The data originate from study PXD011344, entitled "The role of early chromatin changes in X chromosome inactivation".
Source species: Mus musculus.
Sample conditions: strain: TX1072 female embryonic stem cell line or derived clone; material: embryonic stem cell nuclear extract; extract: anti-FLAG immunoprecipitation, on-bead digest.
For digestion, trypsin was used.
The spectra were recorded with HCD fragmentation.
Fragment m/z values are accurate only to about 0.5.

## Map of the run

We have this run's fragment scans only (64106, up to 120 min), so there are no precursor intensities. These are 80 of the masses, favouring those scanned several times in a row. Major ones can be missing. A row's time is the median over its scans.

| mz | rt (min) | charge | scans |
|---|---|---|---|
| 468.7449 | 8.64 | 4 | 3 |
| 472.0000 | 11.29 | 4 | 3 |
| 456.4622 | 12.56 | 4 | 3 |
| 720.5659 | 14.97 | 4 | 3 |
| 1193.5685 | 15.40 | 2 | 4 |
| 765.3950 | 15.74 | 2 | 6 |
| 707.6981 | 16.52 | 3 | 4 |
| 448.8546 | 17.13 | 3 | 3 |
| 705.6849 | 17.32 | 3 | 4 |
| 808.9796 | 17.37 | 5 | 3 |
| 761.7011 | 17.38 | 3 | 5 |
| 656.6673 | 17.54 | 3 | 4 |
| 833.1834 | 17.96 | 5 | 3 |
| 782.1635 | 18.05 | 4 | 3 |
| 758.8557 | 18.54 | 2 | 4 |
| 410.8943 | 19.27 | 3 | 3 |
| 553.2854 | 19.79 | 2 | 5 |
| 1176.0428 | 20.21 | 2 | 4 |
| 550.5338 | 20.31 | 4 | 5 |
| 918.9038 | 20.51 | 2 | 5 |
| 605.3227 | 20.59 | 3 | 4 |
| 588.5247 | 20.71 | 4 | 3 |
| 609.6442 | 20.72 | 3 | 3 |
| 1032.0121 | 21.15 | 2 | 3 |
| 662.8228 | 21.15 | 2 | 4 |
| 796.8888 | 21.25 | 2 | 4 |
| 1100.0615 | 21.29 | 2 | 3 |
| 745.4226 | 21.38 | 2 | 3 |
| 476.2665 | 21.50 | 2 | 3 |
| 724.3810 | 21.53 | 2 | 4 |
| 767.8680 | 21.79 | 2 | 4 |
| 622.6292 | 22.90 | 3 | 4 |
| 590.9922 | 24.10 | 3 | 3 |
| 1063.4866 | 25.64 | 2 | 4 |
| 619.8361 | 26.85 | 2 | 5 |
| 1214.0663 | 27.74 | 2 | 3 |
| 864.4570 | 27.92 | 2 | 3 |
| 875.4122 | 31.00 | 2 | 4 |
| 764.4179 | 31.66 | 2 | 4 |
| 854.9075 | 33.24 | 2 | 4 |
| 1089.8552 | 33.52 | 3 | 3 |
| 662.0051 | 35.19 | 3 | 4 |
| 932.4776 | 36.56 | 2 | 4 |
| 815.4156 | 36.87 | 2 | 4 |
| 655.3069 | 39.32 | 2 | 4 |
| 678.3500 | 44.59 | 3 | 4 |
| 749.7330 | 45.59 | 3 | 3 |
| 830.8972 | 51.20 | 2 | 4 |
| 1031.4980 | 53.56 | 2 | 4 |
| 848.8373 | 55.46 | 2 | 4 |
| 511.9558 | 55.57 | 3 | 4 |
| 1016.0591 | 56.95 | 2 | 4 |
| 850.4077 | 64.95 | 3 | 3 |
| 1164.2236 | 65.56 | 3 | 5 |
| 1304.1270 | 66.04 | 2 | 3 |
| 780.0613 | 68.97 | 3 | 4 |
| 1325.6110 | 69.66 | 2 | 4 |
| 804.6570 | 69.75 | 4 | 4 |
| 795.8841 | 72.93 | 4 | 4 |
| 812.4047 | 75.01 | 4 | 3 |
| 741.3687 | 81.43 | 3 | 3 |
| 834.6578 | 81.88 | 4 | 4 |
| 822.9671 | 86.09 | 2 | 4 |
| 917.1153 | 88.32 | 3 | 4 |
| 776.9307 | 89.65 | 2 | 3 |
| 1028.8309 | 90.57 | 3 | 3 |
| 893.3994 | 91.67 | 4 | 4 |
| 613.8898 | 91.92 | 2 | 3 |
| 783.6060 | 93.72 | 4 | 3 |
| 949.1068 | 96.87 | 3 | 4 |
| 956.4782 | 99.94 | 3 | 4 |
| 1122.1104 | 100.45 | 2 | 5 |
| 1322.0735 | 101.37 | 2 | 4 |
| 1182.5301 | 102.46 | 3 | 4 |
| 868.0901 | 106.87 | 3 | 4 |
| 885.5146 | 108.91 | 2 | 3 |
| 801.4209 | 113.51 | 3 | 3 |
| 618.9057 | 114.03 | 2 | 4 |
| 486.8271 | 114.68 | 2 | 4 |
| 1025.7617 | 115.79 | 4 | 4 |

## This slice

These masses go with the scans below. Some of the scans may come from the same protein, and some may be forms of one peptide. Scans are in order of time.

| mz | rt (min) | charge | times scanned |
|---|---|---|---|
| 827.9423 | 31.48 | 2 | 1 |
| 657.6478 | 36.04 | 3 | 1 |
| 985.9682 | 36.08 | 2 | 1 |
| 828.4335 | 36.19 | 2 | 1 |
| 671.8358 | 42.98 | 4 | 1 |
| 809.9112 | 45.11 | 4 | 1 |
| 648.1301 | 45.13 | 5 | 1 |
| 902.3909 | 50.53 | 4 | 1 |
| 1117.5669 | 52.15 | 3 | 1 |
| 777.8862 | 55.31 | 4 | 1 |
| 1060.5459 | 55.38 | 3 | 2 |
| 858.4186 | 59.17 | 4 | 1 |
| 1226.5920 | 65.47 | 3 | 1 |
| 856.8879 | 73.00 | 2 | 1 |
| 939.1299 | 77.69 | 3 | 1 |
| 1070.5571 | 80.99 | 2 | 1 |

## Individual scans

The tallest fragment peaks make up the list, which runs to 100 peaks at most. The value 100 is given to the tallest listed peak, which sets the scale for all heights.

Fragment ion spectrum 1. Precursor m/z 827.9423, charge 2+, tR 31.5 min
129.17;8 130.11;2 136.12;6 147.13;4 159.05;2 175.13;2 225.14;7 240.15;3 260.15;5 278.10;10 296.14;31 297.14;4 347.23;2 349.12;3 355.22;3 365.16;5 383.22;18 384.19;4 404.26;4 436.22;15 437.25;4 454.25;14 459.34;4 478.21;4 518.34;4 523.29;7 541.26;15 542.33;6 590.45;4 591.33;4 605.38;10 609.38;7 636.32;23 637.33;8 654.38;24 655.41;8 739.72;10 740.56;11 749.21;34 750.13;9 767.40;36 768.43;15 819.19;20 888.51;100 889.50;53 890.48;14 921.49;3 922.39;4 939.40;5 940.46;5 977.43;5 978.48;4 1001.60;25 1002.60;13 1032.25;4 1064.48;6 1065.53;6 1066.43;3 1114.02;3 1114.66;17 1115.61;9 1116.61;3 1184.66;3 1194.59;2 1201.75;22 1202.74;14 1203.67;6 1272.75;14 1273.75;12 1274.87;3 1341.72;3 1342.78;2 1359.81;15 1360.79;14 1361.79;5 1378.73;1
Matched peaks:
mz,ion
147.13,y1
260.15,y2
347.23,y3
404.26,y4
518.34,y5
605.38,y6
888.51,y9
1001.60,y10
1114.66,y11
1201.75,y12
1272.75,y13
1359.81,y14
749.21,y15(2+)
159.05,b2
296.14,b3
383.22,b4
454.25,b5
541.26,b6
654.38,b7
767.40,b8
129.17,y1-H2O
1184.66,y12-NH3
1341.72,y14-H2O
278.10,b3-H2O
365.16,b4-H2O
436.22,b5-H2O
523.29,b6-H2O
636.32,b7-H2O
1378.73,b15-NH3
355.22,a4
819.19,parent-H2O(2+)
384.19,b4 13C
542.33,b6 13C
637.33,b7-H2O 13C
655.41,b7 13C
768.43,b8 13C
889.50,y9 13C
1002.60,y10 13C
1115.61,y11 13C
1202.74,y12 13C
1273.75,y13 13C
1360.79,y14 13C
Peptide matches:
  SAHSASLIPSVSNGSLK (prob. 99%)
Source protein: Sickle tail protein (Skt, A2AQ25)

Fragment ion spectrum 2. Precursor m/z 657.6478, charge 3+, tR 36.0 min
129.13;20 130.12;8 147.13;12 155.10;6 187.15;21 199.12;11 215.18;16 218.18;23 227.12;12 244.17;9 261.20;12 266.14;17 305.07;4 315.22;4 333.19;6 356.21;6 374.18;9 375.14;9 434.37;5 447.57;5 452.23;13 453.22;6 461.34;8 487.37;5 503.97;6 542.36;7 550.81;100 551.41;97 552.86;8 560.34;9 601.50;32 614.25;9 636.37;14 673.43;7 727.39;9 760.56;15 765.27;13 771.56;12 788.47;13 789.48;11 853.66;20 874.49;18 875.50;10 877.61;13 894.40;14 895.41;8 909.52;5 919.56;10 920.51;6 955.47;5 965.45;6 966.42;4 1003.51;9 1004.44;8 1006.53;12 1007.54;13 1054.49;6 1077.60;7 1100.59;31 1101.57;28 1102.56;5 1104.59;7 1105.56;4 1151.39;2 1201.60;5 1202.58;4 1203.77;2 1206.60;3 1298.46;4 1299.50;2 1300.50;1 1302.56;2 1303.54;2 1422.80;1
Matched peaks:
mz,ion
147.13,y1
218.18,y2
333.19,y3
461.34,y4
560.34,y5
673.43,y6
788.47,y7
919.56,y8
1006.53,y9
503.97,y9(2+)
1077.60,y10
1206.60,y11
1422.80,y13
760.56,y14(2+)
853.66,y15(2+)
266.14,b2
452.23,b3
636.37,b5
765.27,b6
894.40,b7
965.45,b8
1298.46,b11
877.61,b15(2+)
129.13,y1-H2O
315.22,y3-H2O
542.36,y5-H2O
895.41,b7 13C
920.51,y8 13C
966.42,b8 13C
1299.50,b11 13C
Peptide matches:
  HQWPSEEASMDLVKDAK (prob. 99%)
Source protein: Actin filament-associated protein 1 (Afap1, Q80YS6)

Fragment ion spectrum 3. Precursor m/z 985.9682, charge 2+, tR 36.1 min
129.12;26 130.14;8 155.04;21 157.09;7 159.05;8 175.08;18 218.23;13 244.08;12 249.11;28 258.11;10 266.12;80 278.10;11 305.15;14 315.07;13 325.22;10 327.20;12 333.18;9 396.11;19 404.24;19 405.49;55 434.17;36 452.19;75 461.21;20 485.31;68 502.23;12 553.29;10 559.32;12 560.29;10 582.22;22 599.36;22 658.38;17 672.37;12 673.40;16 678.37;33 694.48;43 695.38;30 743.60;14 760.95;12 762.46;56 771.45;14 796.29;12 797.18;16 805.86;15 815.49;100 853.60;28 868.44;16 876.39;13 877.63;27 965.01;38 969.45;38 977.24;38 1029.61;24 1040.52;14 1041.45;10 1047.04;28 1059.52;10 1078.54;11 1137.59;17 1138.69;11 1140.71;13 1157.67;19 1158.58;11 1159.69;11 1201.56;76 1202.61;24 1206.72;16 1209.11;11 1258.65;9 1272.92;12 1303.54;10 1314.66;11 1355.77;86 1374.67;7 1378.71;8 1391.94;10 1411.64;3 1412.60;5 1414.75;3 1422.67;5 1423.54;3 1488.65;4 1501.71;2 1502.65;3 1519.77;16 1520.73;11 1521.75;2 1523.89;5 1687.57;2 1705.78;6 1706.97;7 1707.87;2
The same neutral mass as scan 2, in a different charge state and at about the same time. The peaks in common include scan 2's b3, y2, y3, y4, y6, y11, y13 and y15(2+).
Matched peaks:
mz,ion
218.23,y2
333.18,y3
461.21,y4
673.40,y6
1206.72,y11
1422.67,y13
1519.77,y14
1705.78,y15
853.60,y15(2+)
266.12,b2
452.19,b3
1411.64,b12
129.12,y1-H2O
315.07,y3-H2O
771.45,y7-NH3
1059.52,y10-H2O
1501.71,y14-H2O
1502.65,y14-NH3
249.11,b2-NH3
434.17,b3-H2O
876.39,b7-H2O
977.24,parent-H2O(2+)
159.05,immonium W
1423.54,y13 13C
1520.73,y14 13C
1706.97,y15 13C
Peptide matches:
  HQWPSEEASMDLVKDAK (prob. 99%)
Source protein: Actin filament-associated protein 1 (Afap1, Q80YS6)

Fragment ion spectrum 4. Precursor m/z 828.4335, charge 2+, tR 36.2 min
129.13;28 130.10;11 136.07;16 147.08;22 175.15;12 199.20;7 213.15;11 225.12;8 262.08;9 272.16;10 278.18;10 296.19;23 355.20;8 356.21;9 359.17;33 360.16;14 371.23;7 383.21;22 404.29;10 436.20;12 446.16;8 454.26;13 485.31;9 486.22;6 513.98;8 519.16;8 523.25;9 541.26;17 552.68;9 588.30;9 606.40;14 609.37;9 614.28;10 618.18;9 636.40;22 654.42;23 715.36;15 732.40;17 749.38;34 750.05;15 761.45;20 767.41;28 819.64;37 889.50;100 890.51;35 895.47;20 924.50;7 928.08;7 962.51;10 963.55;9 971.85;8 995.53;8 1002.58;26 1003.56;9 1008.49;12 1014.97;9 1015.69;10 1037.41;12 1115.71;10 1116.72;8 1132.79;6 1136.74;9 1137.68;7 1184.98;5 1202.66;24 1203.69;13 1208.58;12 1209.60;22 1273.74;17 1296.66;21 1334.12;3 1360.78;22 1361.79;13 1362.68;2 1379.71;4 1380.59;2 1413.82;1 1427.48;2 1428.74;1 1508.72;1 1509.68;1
Relative to scan 1, the neutral mass is about 0.98 Da heavier. Recurring here: scan 1's b3, b4, b5, b6, b7, b8, y1 and y4.
Matched peaks:
mz,ion
147.08,y1
404.29,y4
606.40,y6
889.50,y9
1002.58,y10
1115.71,y11
1202.66,y12
1273.74,y13
1360.78,y14
296.19,b3
383.21,b4
454.26,b5
541.26,b6
654.42,b7
767.41,b8
129.13,y1-H2O
588.30,y6-H2O
278.18,b3-H2O
436.20,b5-H2O
523.25,b6-H2O
636.40,b7-H2O
1379.71,b15-NH3
355.20,a4
749.38,b8-H2O or y15(2+)
819.64,parent-H2O(2+)
890.51,y9 13C
1003.56,y10 13C
1116.72,y11 13C
1203.69,y12 13C
1361.79,y14 13C
1380.59,b15-NH3 13C
Peptide matches:
  SAHSASLIPSVSN[Deamidated]GSLK (prob. 98%)
Source protein: Sickle tail protein (Skt, A2AQ25)

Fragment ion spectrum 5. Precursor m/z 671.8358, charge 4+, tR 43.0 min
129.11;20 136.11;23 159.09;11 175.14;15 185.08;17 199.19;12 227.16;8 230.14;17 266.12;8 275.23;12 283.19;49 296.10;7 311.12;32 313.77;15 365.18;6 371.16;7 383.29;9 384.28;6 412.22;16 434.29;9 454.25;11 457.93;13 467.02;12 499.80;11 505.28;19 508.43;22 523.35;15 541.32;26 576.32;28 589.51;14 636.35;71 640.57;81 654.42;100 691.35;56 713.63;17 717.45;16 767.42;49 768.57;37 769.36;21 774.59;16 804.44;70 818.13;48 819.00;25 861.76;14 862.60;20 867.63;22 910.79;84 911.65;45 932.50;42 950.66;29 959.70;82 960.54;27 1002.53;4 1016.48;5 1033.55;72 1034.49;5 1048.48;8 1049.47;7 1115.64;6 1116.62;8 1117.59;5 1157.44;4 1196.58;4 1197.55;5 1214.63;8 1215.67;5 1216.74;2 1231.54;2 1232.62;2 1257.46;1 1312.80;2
Matched peaks: nothing assigned
Peptide matches: unidentified

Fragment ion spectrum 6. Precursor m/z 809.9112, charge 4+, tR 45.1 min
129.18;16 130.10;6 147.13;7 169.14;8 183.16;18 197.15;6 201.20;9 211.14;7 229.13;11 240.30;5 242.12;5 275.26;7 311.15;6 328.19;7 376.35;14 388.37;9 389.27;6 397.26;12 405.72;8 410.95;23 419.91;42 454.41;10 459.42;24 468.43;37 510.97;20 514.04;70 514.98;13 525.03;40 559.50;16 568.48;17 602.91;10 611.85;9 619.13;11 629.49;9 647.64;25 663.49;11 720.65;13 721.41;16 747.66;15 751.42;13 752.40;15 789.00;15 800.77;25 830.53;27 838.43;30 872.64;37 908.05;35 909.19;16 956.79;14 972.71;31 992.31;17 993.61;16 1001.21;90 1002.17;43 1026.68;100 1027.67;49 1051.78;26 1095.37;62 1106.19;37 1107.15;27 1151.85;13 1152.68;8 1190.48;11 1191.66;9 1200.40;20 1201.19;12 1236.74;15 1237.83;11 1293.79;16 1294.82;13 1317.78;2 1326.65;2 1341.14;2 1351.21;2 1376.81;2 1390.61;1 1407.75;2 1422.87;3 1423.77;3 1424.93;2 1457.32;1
Matched peaks:
mz,ion
147.13,y1
275.26,y2
388.37,y3
629.49,y6
830.53,y8
1026.68,y10
514.04,y10(2+)
1236.74,y12
619.13,y12(2+)
1293.79,y13
647.64,y13(2+)
1422.87,y14
747.66,y15(2+)
956.79,y19(2+)
1051.78,y21(2+)
1095.37,y22(2+)
1151.85,y23(2+)
1200.40,y24(2+)
800.77,y24(3+)
751.42,b6
376.35,b6(2+)
838.43,b7
419.91,b7(2+)
468.43,b8(2+)
525.03,b9(2+)
568.48,b10(2+)
611.85,b11(2+)
663.49,b12(2+)
872.64,b16(2+)
908.05,b17(2+)
972.71,b18(2+)
1001.21,b19(2+)
1106.19,b21(2+)
1027.67,y10 13C
1237.83,y12 13C
1294.82,y13 13C
1423.77,y14 13C
Peptide matches:
  HRTLENSPISSCDTSDAEGPLPVNSAAVLKK (prob. 99%)
Source protein: Actin filament-associated protein 1 (Afap1, Q80YS6)

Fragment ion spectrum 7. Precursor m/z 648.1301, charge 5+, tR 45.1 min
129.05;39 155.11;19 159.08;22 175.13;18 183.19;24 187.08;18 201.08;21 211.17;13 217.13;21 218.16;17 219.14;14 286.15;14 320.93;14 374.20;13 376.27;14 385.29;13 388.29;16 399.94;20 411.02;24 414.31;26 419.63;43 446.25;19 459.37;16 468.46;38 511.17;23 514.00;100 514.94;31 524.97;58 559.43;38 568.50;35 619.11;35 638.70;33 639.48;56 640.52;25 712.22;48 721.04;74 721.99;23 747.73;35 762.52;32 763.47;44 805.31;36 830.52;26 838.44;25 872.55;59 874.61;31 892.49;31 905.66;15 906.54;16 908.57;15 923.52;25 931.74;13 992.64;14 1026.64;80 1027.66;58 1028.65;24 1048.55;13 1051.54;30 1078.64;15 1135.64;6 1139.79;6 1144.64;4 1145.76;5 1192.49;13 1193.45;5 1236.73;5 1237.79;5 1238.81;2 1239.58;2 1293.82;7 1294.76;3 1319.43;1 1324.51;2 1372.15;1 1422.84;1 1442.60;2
The same neutral mass as scan 6, in a different charge state and at about the same time. Shared peaks include that scan's y10, y10(2+), y12, y12(2+), y13, y14, y15(2+) and y21(2+).
Matched peaks:
mz,ion
388.29,y3
830.52,y8
1026.64,y10
514.00,y10(2+)
1139.79,y11
1236.73,y12
619.11,y12(2+)
1293.82,y13
1422.84,y14
712.22,y14(2+)
747.73,y15(2+)
805.31,y16(2+)
1051.54,y21(2+)
376.27,b6(2+)
838.44,b7
419.63,b7(2+)
468.46,b8(2+)
1048.55,b9
524.97,b9(2+)
1135.64,b10
568.50,b10(2+)
721.04,b13(2+)
872.55,b16(2+)
129.05,y1-H2O
1145.76,b22-H2O(2+)
1027.66,y10 13C
1237.79,y12 13C
1294.76,y13 13C
Peptide matches:
  HRTLENSPISSCDTSDAEGPLPVNSAAVLKK (prob. 99%)
Source protein: Actin filament-associated protein 1 (Afap1, Q80YS6)

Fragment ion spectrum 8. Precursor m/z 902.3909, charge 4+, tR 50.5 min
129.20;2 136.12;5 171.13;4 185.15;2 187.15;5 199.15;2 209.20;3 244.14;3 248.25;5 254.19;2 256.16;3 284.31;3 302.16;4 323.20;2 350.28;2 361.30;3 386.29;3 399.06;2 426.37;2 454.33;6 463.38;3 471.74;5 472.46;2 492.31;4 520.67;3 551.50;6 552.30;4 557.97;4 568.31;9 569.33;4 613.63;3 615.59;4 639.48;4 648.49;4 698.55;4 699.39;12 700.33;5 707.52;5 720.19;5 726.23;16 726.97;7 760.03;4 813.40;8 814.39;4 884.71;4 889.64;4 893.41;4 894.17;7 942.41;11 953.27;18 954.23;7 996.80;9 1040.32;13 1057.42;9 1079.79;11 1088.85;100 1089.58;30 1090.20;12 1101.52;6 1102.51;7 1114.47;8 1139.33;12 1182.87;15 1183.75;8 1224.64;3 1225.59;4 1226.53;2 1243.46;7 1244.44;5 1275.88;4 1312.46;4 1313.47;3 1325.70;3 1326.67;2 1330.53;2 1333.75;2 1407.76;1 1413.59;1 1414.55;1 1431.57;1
Matched peaks:
mz,ion
248.25,y2
361.30,y3
492.31,y4
639.48,y5
1224.64,y11
1325.70,y12
953.27,y17(2+)
996.80,y18(2+)
1088.85,y20(2+)
726.23,y20(3+)
1139.33,y21(2+)
1182.87,y22(2+)
1275.88,y24(2+)
209.20,b2
323.20,b3
454.33,b4
568.31,b5
699.39,b6
813.40,b7
942.41,b8
471.74,b8(2+)
1057.42,b9
1114.47,b10
1243.46,b11
1330.53,b12
1431.57,b13
129.20,y1-H2O
1079.79,y20-H2O(2+)
1089.58,y30-H2O(3+)
1225.59,b11-H2O
1040.32,y19(2+) or b9-NH3
569.33,b5 13C
700.33,b6 13C
814.39,b7 13C
1244.44,b11 13C
Peptide matches:
  HANMNMNEDGESTPSSPSEEHTATDNIAFMITK (prob. 99%)
Source protein: Sickle tail protein (Skt, A2AQ25)

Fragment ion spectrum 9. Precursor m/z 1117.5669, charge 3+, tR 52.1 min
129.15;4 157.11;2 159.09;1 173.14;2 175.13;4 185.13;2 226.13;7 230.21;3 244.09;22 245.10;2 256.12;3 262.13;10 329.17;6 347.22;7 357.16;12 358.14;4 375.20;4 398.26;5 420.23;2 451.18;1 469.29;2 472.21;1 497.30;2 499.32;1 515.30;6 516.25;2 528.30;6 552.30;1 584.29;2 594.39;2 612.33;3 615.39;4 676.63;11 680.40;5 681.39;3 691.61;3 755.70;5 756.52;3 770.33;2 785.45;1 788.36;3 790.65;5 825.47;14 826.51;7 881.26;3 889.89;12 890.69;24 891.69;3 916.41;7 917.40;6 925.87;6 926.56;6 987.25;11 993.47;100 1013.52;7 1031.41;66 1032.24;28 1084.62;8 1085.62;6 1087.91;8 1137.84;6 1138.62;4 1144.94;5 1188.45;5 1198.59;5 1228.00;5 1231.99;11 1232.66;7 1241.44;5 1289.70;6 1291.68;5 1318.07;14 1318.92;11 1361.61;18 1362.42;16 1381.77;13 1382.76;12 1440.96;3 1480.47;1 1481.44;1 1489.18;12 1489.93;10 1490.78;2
Matched peaks:
mz,ion
528.30,y5
615.39,y6
825.47,y8
926.56,y9
1013.52,y10
1084.62,y11
1381.77,y14
691.61,y14(2+)
889.89,y18(2+)
1031.41,y21(2+)
1087.91,y22(2+)
1144.94,y23(2+)
1188.45,y24(2+)
1231.99,y25(2+)
1318.07,y27(2+)
1361.61,y28(2+)
1489.18,y31(2+)
262.13,b3
375.20,b4
472.21,b5
244.09,b3-H2O
357.16,b4-H2O
612.33,b7-H2O
347.22,a4
987.25,y31-H2O(3+) or y31-NH3(3+)
358.14,b4-H2O 13C
1085.62,y11 13C
1382.76,y14 13C
Peptide matches:
  SSSLPSASGDSSNLPNAPATKPSIASTPLSPQAGR (prob. 99%)
Source protein: Sickle tail protein (Skt, A2AQ25)

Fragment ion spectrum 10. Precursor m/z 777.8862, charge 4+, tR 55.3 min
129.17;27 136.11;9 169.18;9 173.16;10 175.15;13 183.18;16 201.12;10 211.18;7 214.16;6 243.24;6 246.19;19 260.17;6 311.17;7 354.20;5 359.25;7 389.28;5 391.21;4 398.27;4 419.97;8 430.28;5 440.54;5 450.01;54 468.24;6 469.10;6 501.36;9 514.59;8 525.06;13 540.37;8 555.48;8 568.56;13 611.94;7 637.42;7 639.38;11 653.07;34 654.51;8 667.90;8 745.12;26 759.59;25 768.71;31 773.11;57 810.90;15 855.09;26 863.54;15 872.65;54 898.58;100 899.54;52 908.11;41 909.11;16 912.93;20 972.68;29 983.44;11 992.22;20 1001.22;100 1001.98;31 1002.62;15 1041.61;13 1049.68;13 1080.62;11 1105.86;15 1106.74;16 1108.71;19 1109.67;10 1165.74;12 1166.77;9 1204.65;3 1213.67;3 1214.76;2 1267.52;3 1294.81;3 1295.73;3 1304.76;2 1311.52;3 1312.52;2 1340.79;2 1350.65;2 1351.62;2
Relative to scan 7, the neutral mass is about 128.10 Da lighter. The peaks in common include that scan's b7(2+), b8(2+), b9(2+), b10(2+) and b16(2+). Moved by the same mass, divided by the ion's charge: scan 7's y3 to 260.17 (y2 here), y10 to 898.58 (y9 here), y10(2+) to 450.01 (y9(2+) here), y12 to 1108.71 (y11 here), y13 to 1165.74 (y12 here).
Matched peaks:
mz,ion
260.17,y2
359.25,y3
430.28,y4
501.36,y5
898.58,y9
450.01,y9(2+)
1108.71,y11
1165.74,y12
1294.81,y13
637.42,b5
419.97,b7(2+)
468.24,b8(2+)
525.06,b9(2+)
568.56,b10(2+)
611.94,b11(2+)
872.65,b16(2+)
908.11,b17(2+)
972.68,b18(2+)
1001.22,b19(2+)
667.90,b19(3+)
1049.68,b20(2+)
1105.86,b21(2+)
129.17,y1-H2O
243.24,y2-NH3
863.54,b16-H2O(2+)
992.22,b19-H2O(2+)
899.54,y9 13C
1109.67,y11 13C
1166.77,y12 13C
1295.73,y13 13C
Peptide matches:
  HRTLENSPISSCDTSDAEGPLPVNSAAVLK (prob. 99%)
Source protein: Actin filament-associated protein 1 (Afap1, Q80YS6)

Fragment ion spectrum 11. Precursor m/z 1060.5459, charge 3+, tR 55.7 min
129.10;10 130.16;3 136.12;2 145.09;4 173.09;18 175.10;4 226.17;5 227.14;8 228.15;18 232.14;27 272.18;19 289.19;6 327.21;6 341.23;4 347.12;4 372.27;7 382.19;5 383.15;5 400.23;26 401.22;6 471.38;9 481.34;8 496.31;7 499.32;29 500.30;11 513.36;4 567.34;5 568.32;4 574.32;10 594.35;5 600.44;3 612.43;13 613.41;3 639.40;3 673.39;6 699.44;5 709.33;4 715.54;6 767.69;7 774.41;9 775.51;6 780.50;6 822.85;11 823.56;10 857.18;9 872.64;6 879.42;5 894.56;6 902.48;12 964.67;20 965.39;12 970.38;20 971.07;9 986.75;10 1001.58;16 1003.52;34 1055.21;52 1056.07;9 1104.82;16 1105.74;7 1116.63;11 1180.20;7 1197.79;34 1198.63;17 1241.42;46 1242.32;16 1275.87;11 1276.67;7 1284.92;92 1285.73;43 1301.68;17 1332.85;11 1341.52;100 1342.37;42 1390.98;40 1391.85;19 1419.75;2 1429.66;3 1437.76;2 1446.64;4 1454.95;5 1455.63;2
Matched peaks:
mz,ion
175.10,y1
232.14,y2
347.12,y3
574.32,y5
673.39,y6
774.41,y7
902.48,y8
1001.58,y9
1116.63,y10
1301.68,y12
1429.66,y13
715.54,y13(2+)
822.85,y15(2+)
872.64,y16(2+)
986.75,y18(2+)
1055.21,y19(2+)
1104.82,y20(2+)
1197.79,y22(2+)
1241.42,y23(2+)
1284.92,y24(2+)
857.18,y24(3+)
1341.52,y25(2+)
1390.98,y26(2+)
1454.95,y27(2+)
970.38,y27(3+)
1003.52,y28(3+)
173.09,b2
272.18,b3
400.23,b4
499.32,b5
612.43,b6
699.44,b7
1275.87,y24-H2O(2+)
382.19,b4-H2O
383.15,b4-NH3
481.34,b5-H2O
594.35,b6-H2O
1419.75,b14-NH3
145.09,a2
372.27,a4
471.38,a5
401.22,b4 13C
500.30,b5 13C
613.41,b6 13C
775.51,y7 13C
Peptide matches:
  TAVQVLSSGEVHDIVSQKGQDVQTVNIDGR (prob. 99%)
Source protein: Sickle tail protein (Skt, A2AQ25)

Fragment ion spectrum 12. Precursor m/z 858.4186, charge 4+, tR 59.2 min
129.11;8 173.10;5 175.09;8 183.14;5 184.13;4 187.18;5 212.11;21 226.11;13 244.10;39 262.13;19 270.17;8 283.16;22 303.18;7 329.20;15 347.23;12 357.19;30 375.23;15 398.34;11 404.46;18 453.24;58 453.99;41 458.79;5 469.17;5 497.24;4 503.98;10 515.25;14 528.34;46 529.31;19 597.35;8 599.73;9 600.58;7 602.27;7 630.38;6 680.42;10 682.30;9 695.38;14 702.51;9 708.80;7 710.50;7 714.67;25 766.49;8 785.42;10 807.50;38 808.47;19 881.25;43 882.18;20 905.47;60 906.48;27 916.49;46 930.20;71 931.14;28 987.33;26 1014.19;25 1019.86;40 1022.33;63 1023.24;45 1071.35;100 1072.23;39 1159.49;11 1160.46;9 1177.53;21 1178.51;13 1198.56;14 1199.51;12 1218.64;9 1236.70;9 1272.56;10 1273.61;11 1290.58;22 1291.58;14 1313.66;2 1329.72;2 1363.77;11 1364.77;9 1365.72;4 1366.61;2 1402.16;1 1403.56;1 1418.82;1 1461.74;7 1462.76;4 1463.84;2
Compared with scan 9, the neutral mass is about 79.97 Da heavier. The peaks in common include that scan's b3, b4 and y5. Shifted by that mass, divided by the ion's charge: scan 9's y6 to 695.38, y8 to 905.47, y14 to 1461.74, y18(2+) to 930.20, y21(2+) to 1071.35.
Matched peaks:
mz,ion
303.18,y3
528.34,y5
695.38,y6
905.47,y8
453.24,y8(2+)
503.98,y9(2+)
1461.74,y14
930.20,y18(2+)
1071.35,y21(2+)
714.67,y21(3+)
987.33,y30(3+)
1019.86,y31(3+)
262.13,b3
375.23,b4
630.38,b7
1177.53,b13
1290.58,b14
597.35,y6-H3PO4
710.50,y7-H3PO4
807.50,y8-H3PO4
1363.77,y14-H3PO4
916.49,y19-H3PO4(2+)
244.10,b3-H2O
357.19,b4-H2O
1159.49,b13-H2O
1272.56,b14-H2O
1273.61,b14-NH3
1403.56,b30-H3PO4(2+)
347.23,a4
602.27,a7
175.09,y1 or b2
682.30,y20(3+) or y14-H3PO4(2+)
881.25,y18-H3PO4(2+) or y17(2+)
1022.33,y21-H3PO4(2+) or y20(2+)
529.31,y5 13C
906.48,y8 13C
1160.46,b13-H2O 13C
1178.51,b13 13C
1291.58,b14 13C
1462.76,y14 13C
Peptide matches:
  SSSLPSASGDSSNLPNAPATKPSIASTPLS[Phospho]PQAGR (prob. 99%)
Source protein: Sickle tail protein (Skt, A2AQ25)

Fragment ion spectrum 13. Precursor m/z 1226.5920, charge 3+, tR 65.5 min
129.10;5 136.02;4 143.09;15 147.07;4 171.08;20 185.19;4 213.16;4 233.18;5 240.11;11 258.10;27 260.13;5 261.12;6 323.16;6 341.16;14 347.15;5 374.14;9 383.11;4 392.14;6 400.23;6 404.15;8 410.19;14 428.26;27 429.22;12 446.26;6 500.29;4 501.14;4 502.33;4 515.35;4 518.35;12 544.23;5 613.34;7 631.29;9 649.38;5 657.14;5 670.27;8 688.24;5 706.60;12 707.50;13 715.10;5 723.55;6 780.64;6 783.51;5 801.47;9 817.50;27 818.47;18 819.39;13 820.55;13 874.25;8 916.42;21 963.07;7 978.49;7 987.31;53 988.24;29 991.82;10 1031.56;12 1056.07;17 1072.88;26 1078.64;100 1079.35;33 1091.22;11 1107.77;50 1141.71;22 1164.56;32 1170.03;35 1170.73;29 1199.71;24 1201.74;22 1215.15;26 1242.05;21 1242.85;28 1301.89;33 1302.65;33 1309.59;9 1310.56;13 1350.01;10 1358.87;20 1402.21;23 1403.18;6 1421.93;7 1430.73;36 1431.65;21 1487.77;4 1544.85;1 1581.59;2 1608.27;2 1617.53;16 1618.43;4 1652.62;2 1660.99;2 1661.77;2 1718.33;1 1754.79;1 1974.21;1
Matched peaks:
mz,ion
147.07,y1
260.13,y2
347.15,y3
404.15,y4
518.35,y5
817.50,y8
916.42,y9
1031.56,y10
1309.59,y12
780.64,y14(2+)
987.31,y19(2+)
1091.22,y21(2+)
1301.89,y25(2+)
991.82,y29(3+)
1078.64,y31(3+)
1170.03,y34(3+)
171.08,b2
258.10,b3
446.26,b5
410.19,b8(2+)
129.10,y1-H2O
500.29,y5-H2O
240.11,b3-H2O
341.16,b4-H2O
428.26,b5-H2O
688.24,b7-H2O
143.09,a2
515.35,a6
801.47,b8-H2O or y23(3+)
136.02,immonium Y
818.47,y8 13C
Peptide matches:
  AVSTSPYLGSLSNGYAHPSGTALHYDDVPCVNGSLK (prob. 99%)
Source protein: Actin filament-associated protein 1 (Afap1, Q80YS6)

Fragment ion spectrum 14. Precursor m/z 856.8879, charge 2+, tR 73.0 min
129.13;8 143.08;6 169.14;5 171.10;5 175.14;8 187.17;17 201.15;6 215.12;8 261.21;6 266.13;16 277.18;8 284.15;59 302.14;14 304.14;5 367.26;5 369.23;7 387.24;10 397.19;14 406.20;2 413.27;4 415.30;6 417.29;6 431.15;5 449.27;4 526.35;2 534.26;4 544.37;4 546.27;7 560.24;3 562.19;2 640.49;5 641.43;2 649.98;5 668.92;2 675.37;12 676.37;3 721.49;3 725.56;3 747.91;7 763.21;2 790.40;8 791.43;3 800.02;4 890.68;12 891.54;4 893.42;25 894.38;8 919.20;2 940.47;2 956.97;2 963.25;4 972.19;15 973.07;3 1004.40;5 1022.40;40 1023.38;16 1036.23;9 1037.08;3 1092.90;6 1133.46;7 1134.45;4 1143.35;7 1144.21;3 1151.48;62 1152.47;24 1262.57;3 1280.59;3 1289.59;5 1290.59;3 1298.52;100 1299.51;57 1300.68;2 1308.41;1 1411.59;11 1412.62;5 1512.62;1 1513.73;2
Matched peaks:
mz,ion
175.14,y1
304.14,y2
417.29,y3
546.27,y4
675.37,y5
790.40,y6
893.42,y7
1022.40,y8
1151.48,y9
1298.52,y10
1411.59,y11
1512.62,y12
201.15,b2
302.14,b3
415.30,b4
562.19,b5
1004.40,y8-H2O
1133.46,y9-H2O
1280.59,y10-H2O
284.15,b3-H2O
397.19,b4-H2O
544.37,b5-H2O
387.24,a4
534.26,a5
676.37,y5 13C
791.43,y6 13C
894.38,y7 13C
1023.38,y8 13C
1152.47,y9 13C
1299.51,y10 13C
1412.62,y11 13C
1513.73,y12 13C
Peptide matches:
  LSTIFEECDEELER (prob. 99%)
Source protein: Sickle tail protein (Skt, A2AQ25)

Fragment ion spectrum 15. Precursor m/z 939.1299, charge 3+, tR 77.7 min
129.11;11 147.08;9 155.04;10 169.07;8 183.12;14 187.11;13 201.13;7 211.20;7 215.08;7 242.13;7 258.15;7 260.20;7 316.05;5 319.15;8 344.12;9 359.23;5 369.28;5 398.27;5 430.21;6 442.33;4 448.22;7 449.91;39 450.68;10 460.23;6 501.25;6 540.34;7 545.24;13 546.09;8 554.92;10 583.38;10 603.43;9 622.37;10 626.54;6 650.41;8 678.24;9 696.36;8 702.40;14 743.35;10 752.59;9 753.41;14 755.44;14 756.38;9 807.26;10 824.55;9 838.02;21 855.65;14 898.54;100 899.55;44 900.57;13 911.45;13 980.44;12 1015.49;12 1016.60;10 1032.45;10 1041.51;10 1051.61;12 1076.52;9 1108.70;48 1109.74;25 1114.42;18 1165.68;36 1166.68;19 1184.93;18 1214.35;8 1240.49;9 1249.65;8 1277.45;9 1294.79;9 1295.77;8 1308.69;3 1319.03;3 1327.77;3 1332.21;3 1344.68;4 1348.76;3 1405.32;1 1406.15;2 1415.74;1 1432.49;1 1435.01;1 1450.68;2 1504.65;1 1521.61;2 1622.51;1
Against scan 10, this peptide measures about 293.15 Da lighter. Recurring here: that scan's y2, y3, y5, y9, y9(2+), y11, y12 and y13. Shifted by that mass: that scan's b5 to 344.12 (b3 here).
Matched peaks:
mz,ion
147.08,y1
260.20,y2
359.23,y3
501.25,y5
702.40,y7
898.54,y9
449.91,y9(2+)
1108.70,y11
554.92,y11(2+)
1165.68,y12
583.38,y12(2+)
1294.79,y13
215.08,b2
344.12,b3
545.24,b5
755.44,b7
1032.45,b10
1450.68,b14
1521.61,b15
1114.42,b22(2+)
129.11,y1-H2O
242.13,y2-H2O
911.45,b9-H2O
1015.49,b10-NH3
752.59,b15-H2O(2+)
187.11,a2
756.38,b7 13C
899.55,y9 13C
1109.74,y11 13C
1166.68,y12 13C
1295.77,y13 13C
Peptide matches:
  TLENSPISSCDTSDAEGPLPVNSAAVLK (prob. 99%)
Source protein: Actin filament-associated protein 1 (Afap1, Q80YS6)

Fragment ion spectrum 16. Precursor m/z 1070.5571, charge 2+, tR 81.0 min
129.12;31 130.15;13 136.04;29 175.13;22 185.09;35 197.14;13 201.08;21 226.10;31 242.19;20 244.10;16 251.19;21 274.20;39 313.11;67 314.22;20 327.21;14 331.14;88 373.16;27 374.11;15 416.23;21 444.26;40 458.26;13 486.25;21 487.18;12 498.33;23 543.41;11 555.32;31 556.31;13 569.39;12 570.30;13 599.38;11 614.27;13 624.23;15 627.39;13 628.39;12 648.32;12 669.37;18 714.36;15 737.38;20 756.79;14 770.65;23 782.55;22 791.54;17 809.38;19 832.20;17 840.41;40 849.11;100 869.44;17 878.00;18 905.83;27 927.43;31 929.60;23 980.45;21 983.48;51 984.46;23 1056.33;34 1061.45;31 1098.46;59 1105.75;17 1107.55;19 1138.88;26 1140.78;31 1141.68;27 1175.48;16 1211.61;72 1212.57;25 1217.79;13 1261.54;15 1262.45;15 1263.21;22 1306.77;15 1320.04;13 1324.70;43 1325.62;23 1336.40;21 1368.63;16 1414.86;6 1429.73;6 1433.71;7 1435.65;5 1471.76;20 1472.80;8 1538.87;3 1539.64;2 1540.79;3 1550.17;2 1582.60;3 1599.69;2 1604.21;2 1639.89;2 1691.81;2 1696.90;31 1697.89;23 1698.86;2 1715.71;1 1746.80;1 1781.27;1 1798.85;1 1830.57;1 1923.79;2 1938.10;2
Matched peaks:
mz,ion
498.33,y4
555.32,y5
782.55,y7
869.44,y8
983.48,y9
1098.46,y10
1211.61,y11
1324.70,y12
1599.69,y14
1696.90,y15
849.11,y15(2+)
331.14,b3
444.26,b4
929.60,b8
1306.77,y12-H2O
791.54,y14-H2O(2+)
185.09,b2-H2O
313.11,b3-H2O
416.23,a4
175.13,y1 or a2
669.37,y6 or b6
1471.76,y13 or b13
1061.45,parent-H2O(2+)
556.31,y5 13C
984.46,y9 13C
1212.57,y11 13C
1325.62,y12 13C
1697.89,y15 13C
Peptide matches:
  TTQIPQFILDNSLNGPPER (prob. 99%)
Source protein: Putative ATP-dependent RNA helicase DHX57 (Dhx57, Q6P5D3)

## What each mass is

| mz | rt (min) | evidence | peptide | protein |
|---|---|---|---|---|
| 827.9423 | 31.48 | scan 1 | SAHSASLIPSVSNGSLK | Skt |
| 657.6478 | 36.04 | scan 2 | HQWPSEEASMDLVKDAK | Afap1 |
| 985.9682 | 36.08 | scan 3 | HQWPSEEASMDLVKDAK | Afap1 |
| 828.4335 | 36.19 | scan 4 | SAHSASLIPSVSN[Deamidated]GSLK | Skt |
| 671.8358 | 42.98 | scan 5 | no label | - |
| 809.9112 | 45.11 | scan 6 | HRTLENSPISSCDTSDAEGPLPVNSAAVLKK | Afap1 |
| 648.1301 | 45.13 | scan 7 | HRTLENSPISSCDTSDAEGPLPVNSAAVLKK | Afap1 |
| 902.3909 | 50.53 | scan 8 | HANMNMNEDGESTPSSPSEEHTATDNIAFMITK | Skt |
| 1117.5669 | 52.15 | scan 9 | SSSLPSASGDSSNLPNAPATKPSIASTPLSPQAGR | Skt |
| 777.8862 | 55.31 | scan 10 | HRTLENSPISSCDTSDAEGPLPVNSAAVLK | Afap1 |
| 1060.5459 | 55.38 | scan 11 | TAVQVLSSGEVHDIVSQKGQDVQTVNIDGR | Skt |
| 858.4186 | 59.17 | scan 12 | SSSLPSASGDSSNLPNAPATKPSIASTPLS[Phospho]PQAGR | Skt |
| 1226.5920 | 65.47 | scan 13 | AVSTSPYLGSLSNGYAHPSGTALHYDDVPCVNGSLK | Afap1 |
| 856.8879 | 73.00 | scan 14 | LSTIFEECDEELER | Skt |
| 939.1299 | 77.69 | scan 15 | TLENSPISSCDTSDAEGPLPVNSAAVLK | Afap1 |
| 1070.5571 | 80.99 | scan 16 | TTQIPQFILDNSLNGPPER | Dhx57 |

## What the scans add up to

- Scans 1, 4, 8, 9, 11, 12 and 14: 5 peptides of Sickle tail protein (Skt, A2AQ25). These scans cover residues 1362-1424, 1465-1478 and 1814-1865 of its 1946 residues.
- Scans 2, 3, 6, 7, 10, 13 and 15: 5 peptides of Actin filament-associated protein 1 (Afap1, Q80YS6). These scans cover residues 138-154, 478-513 and 674-704 of its 731 residues.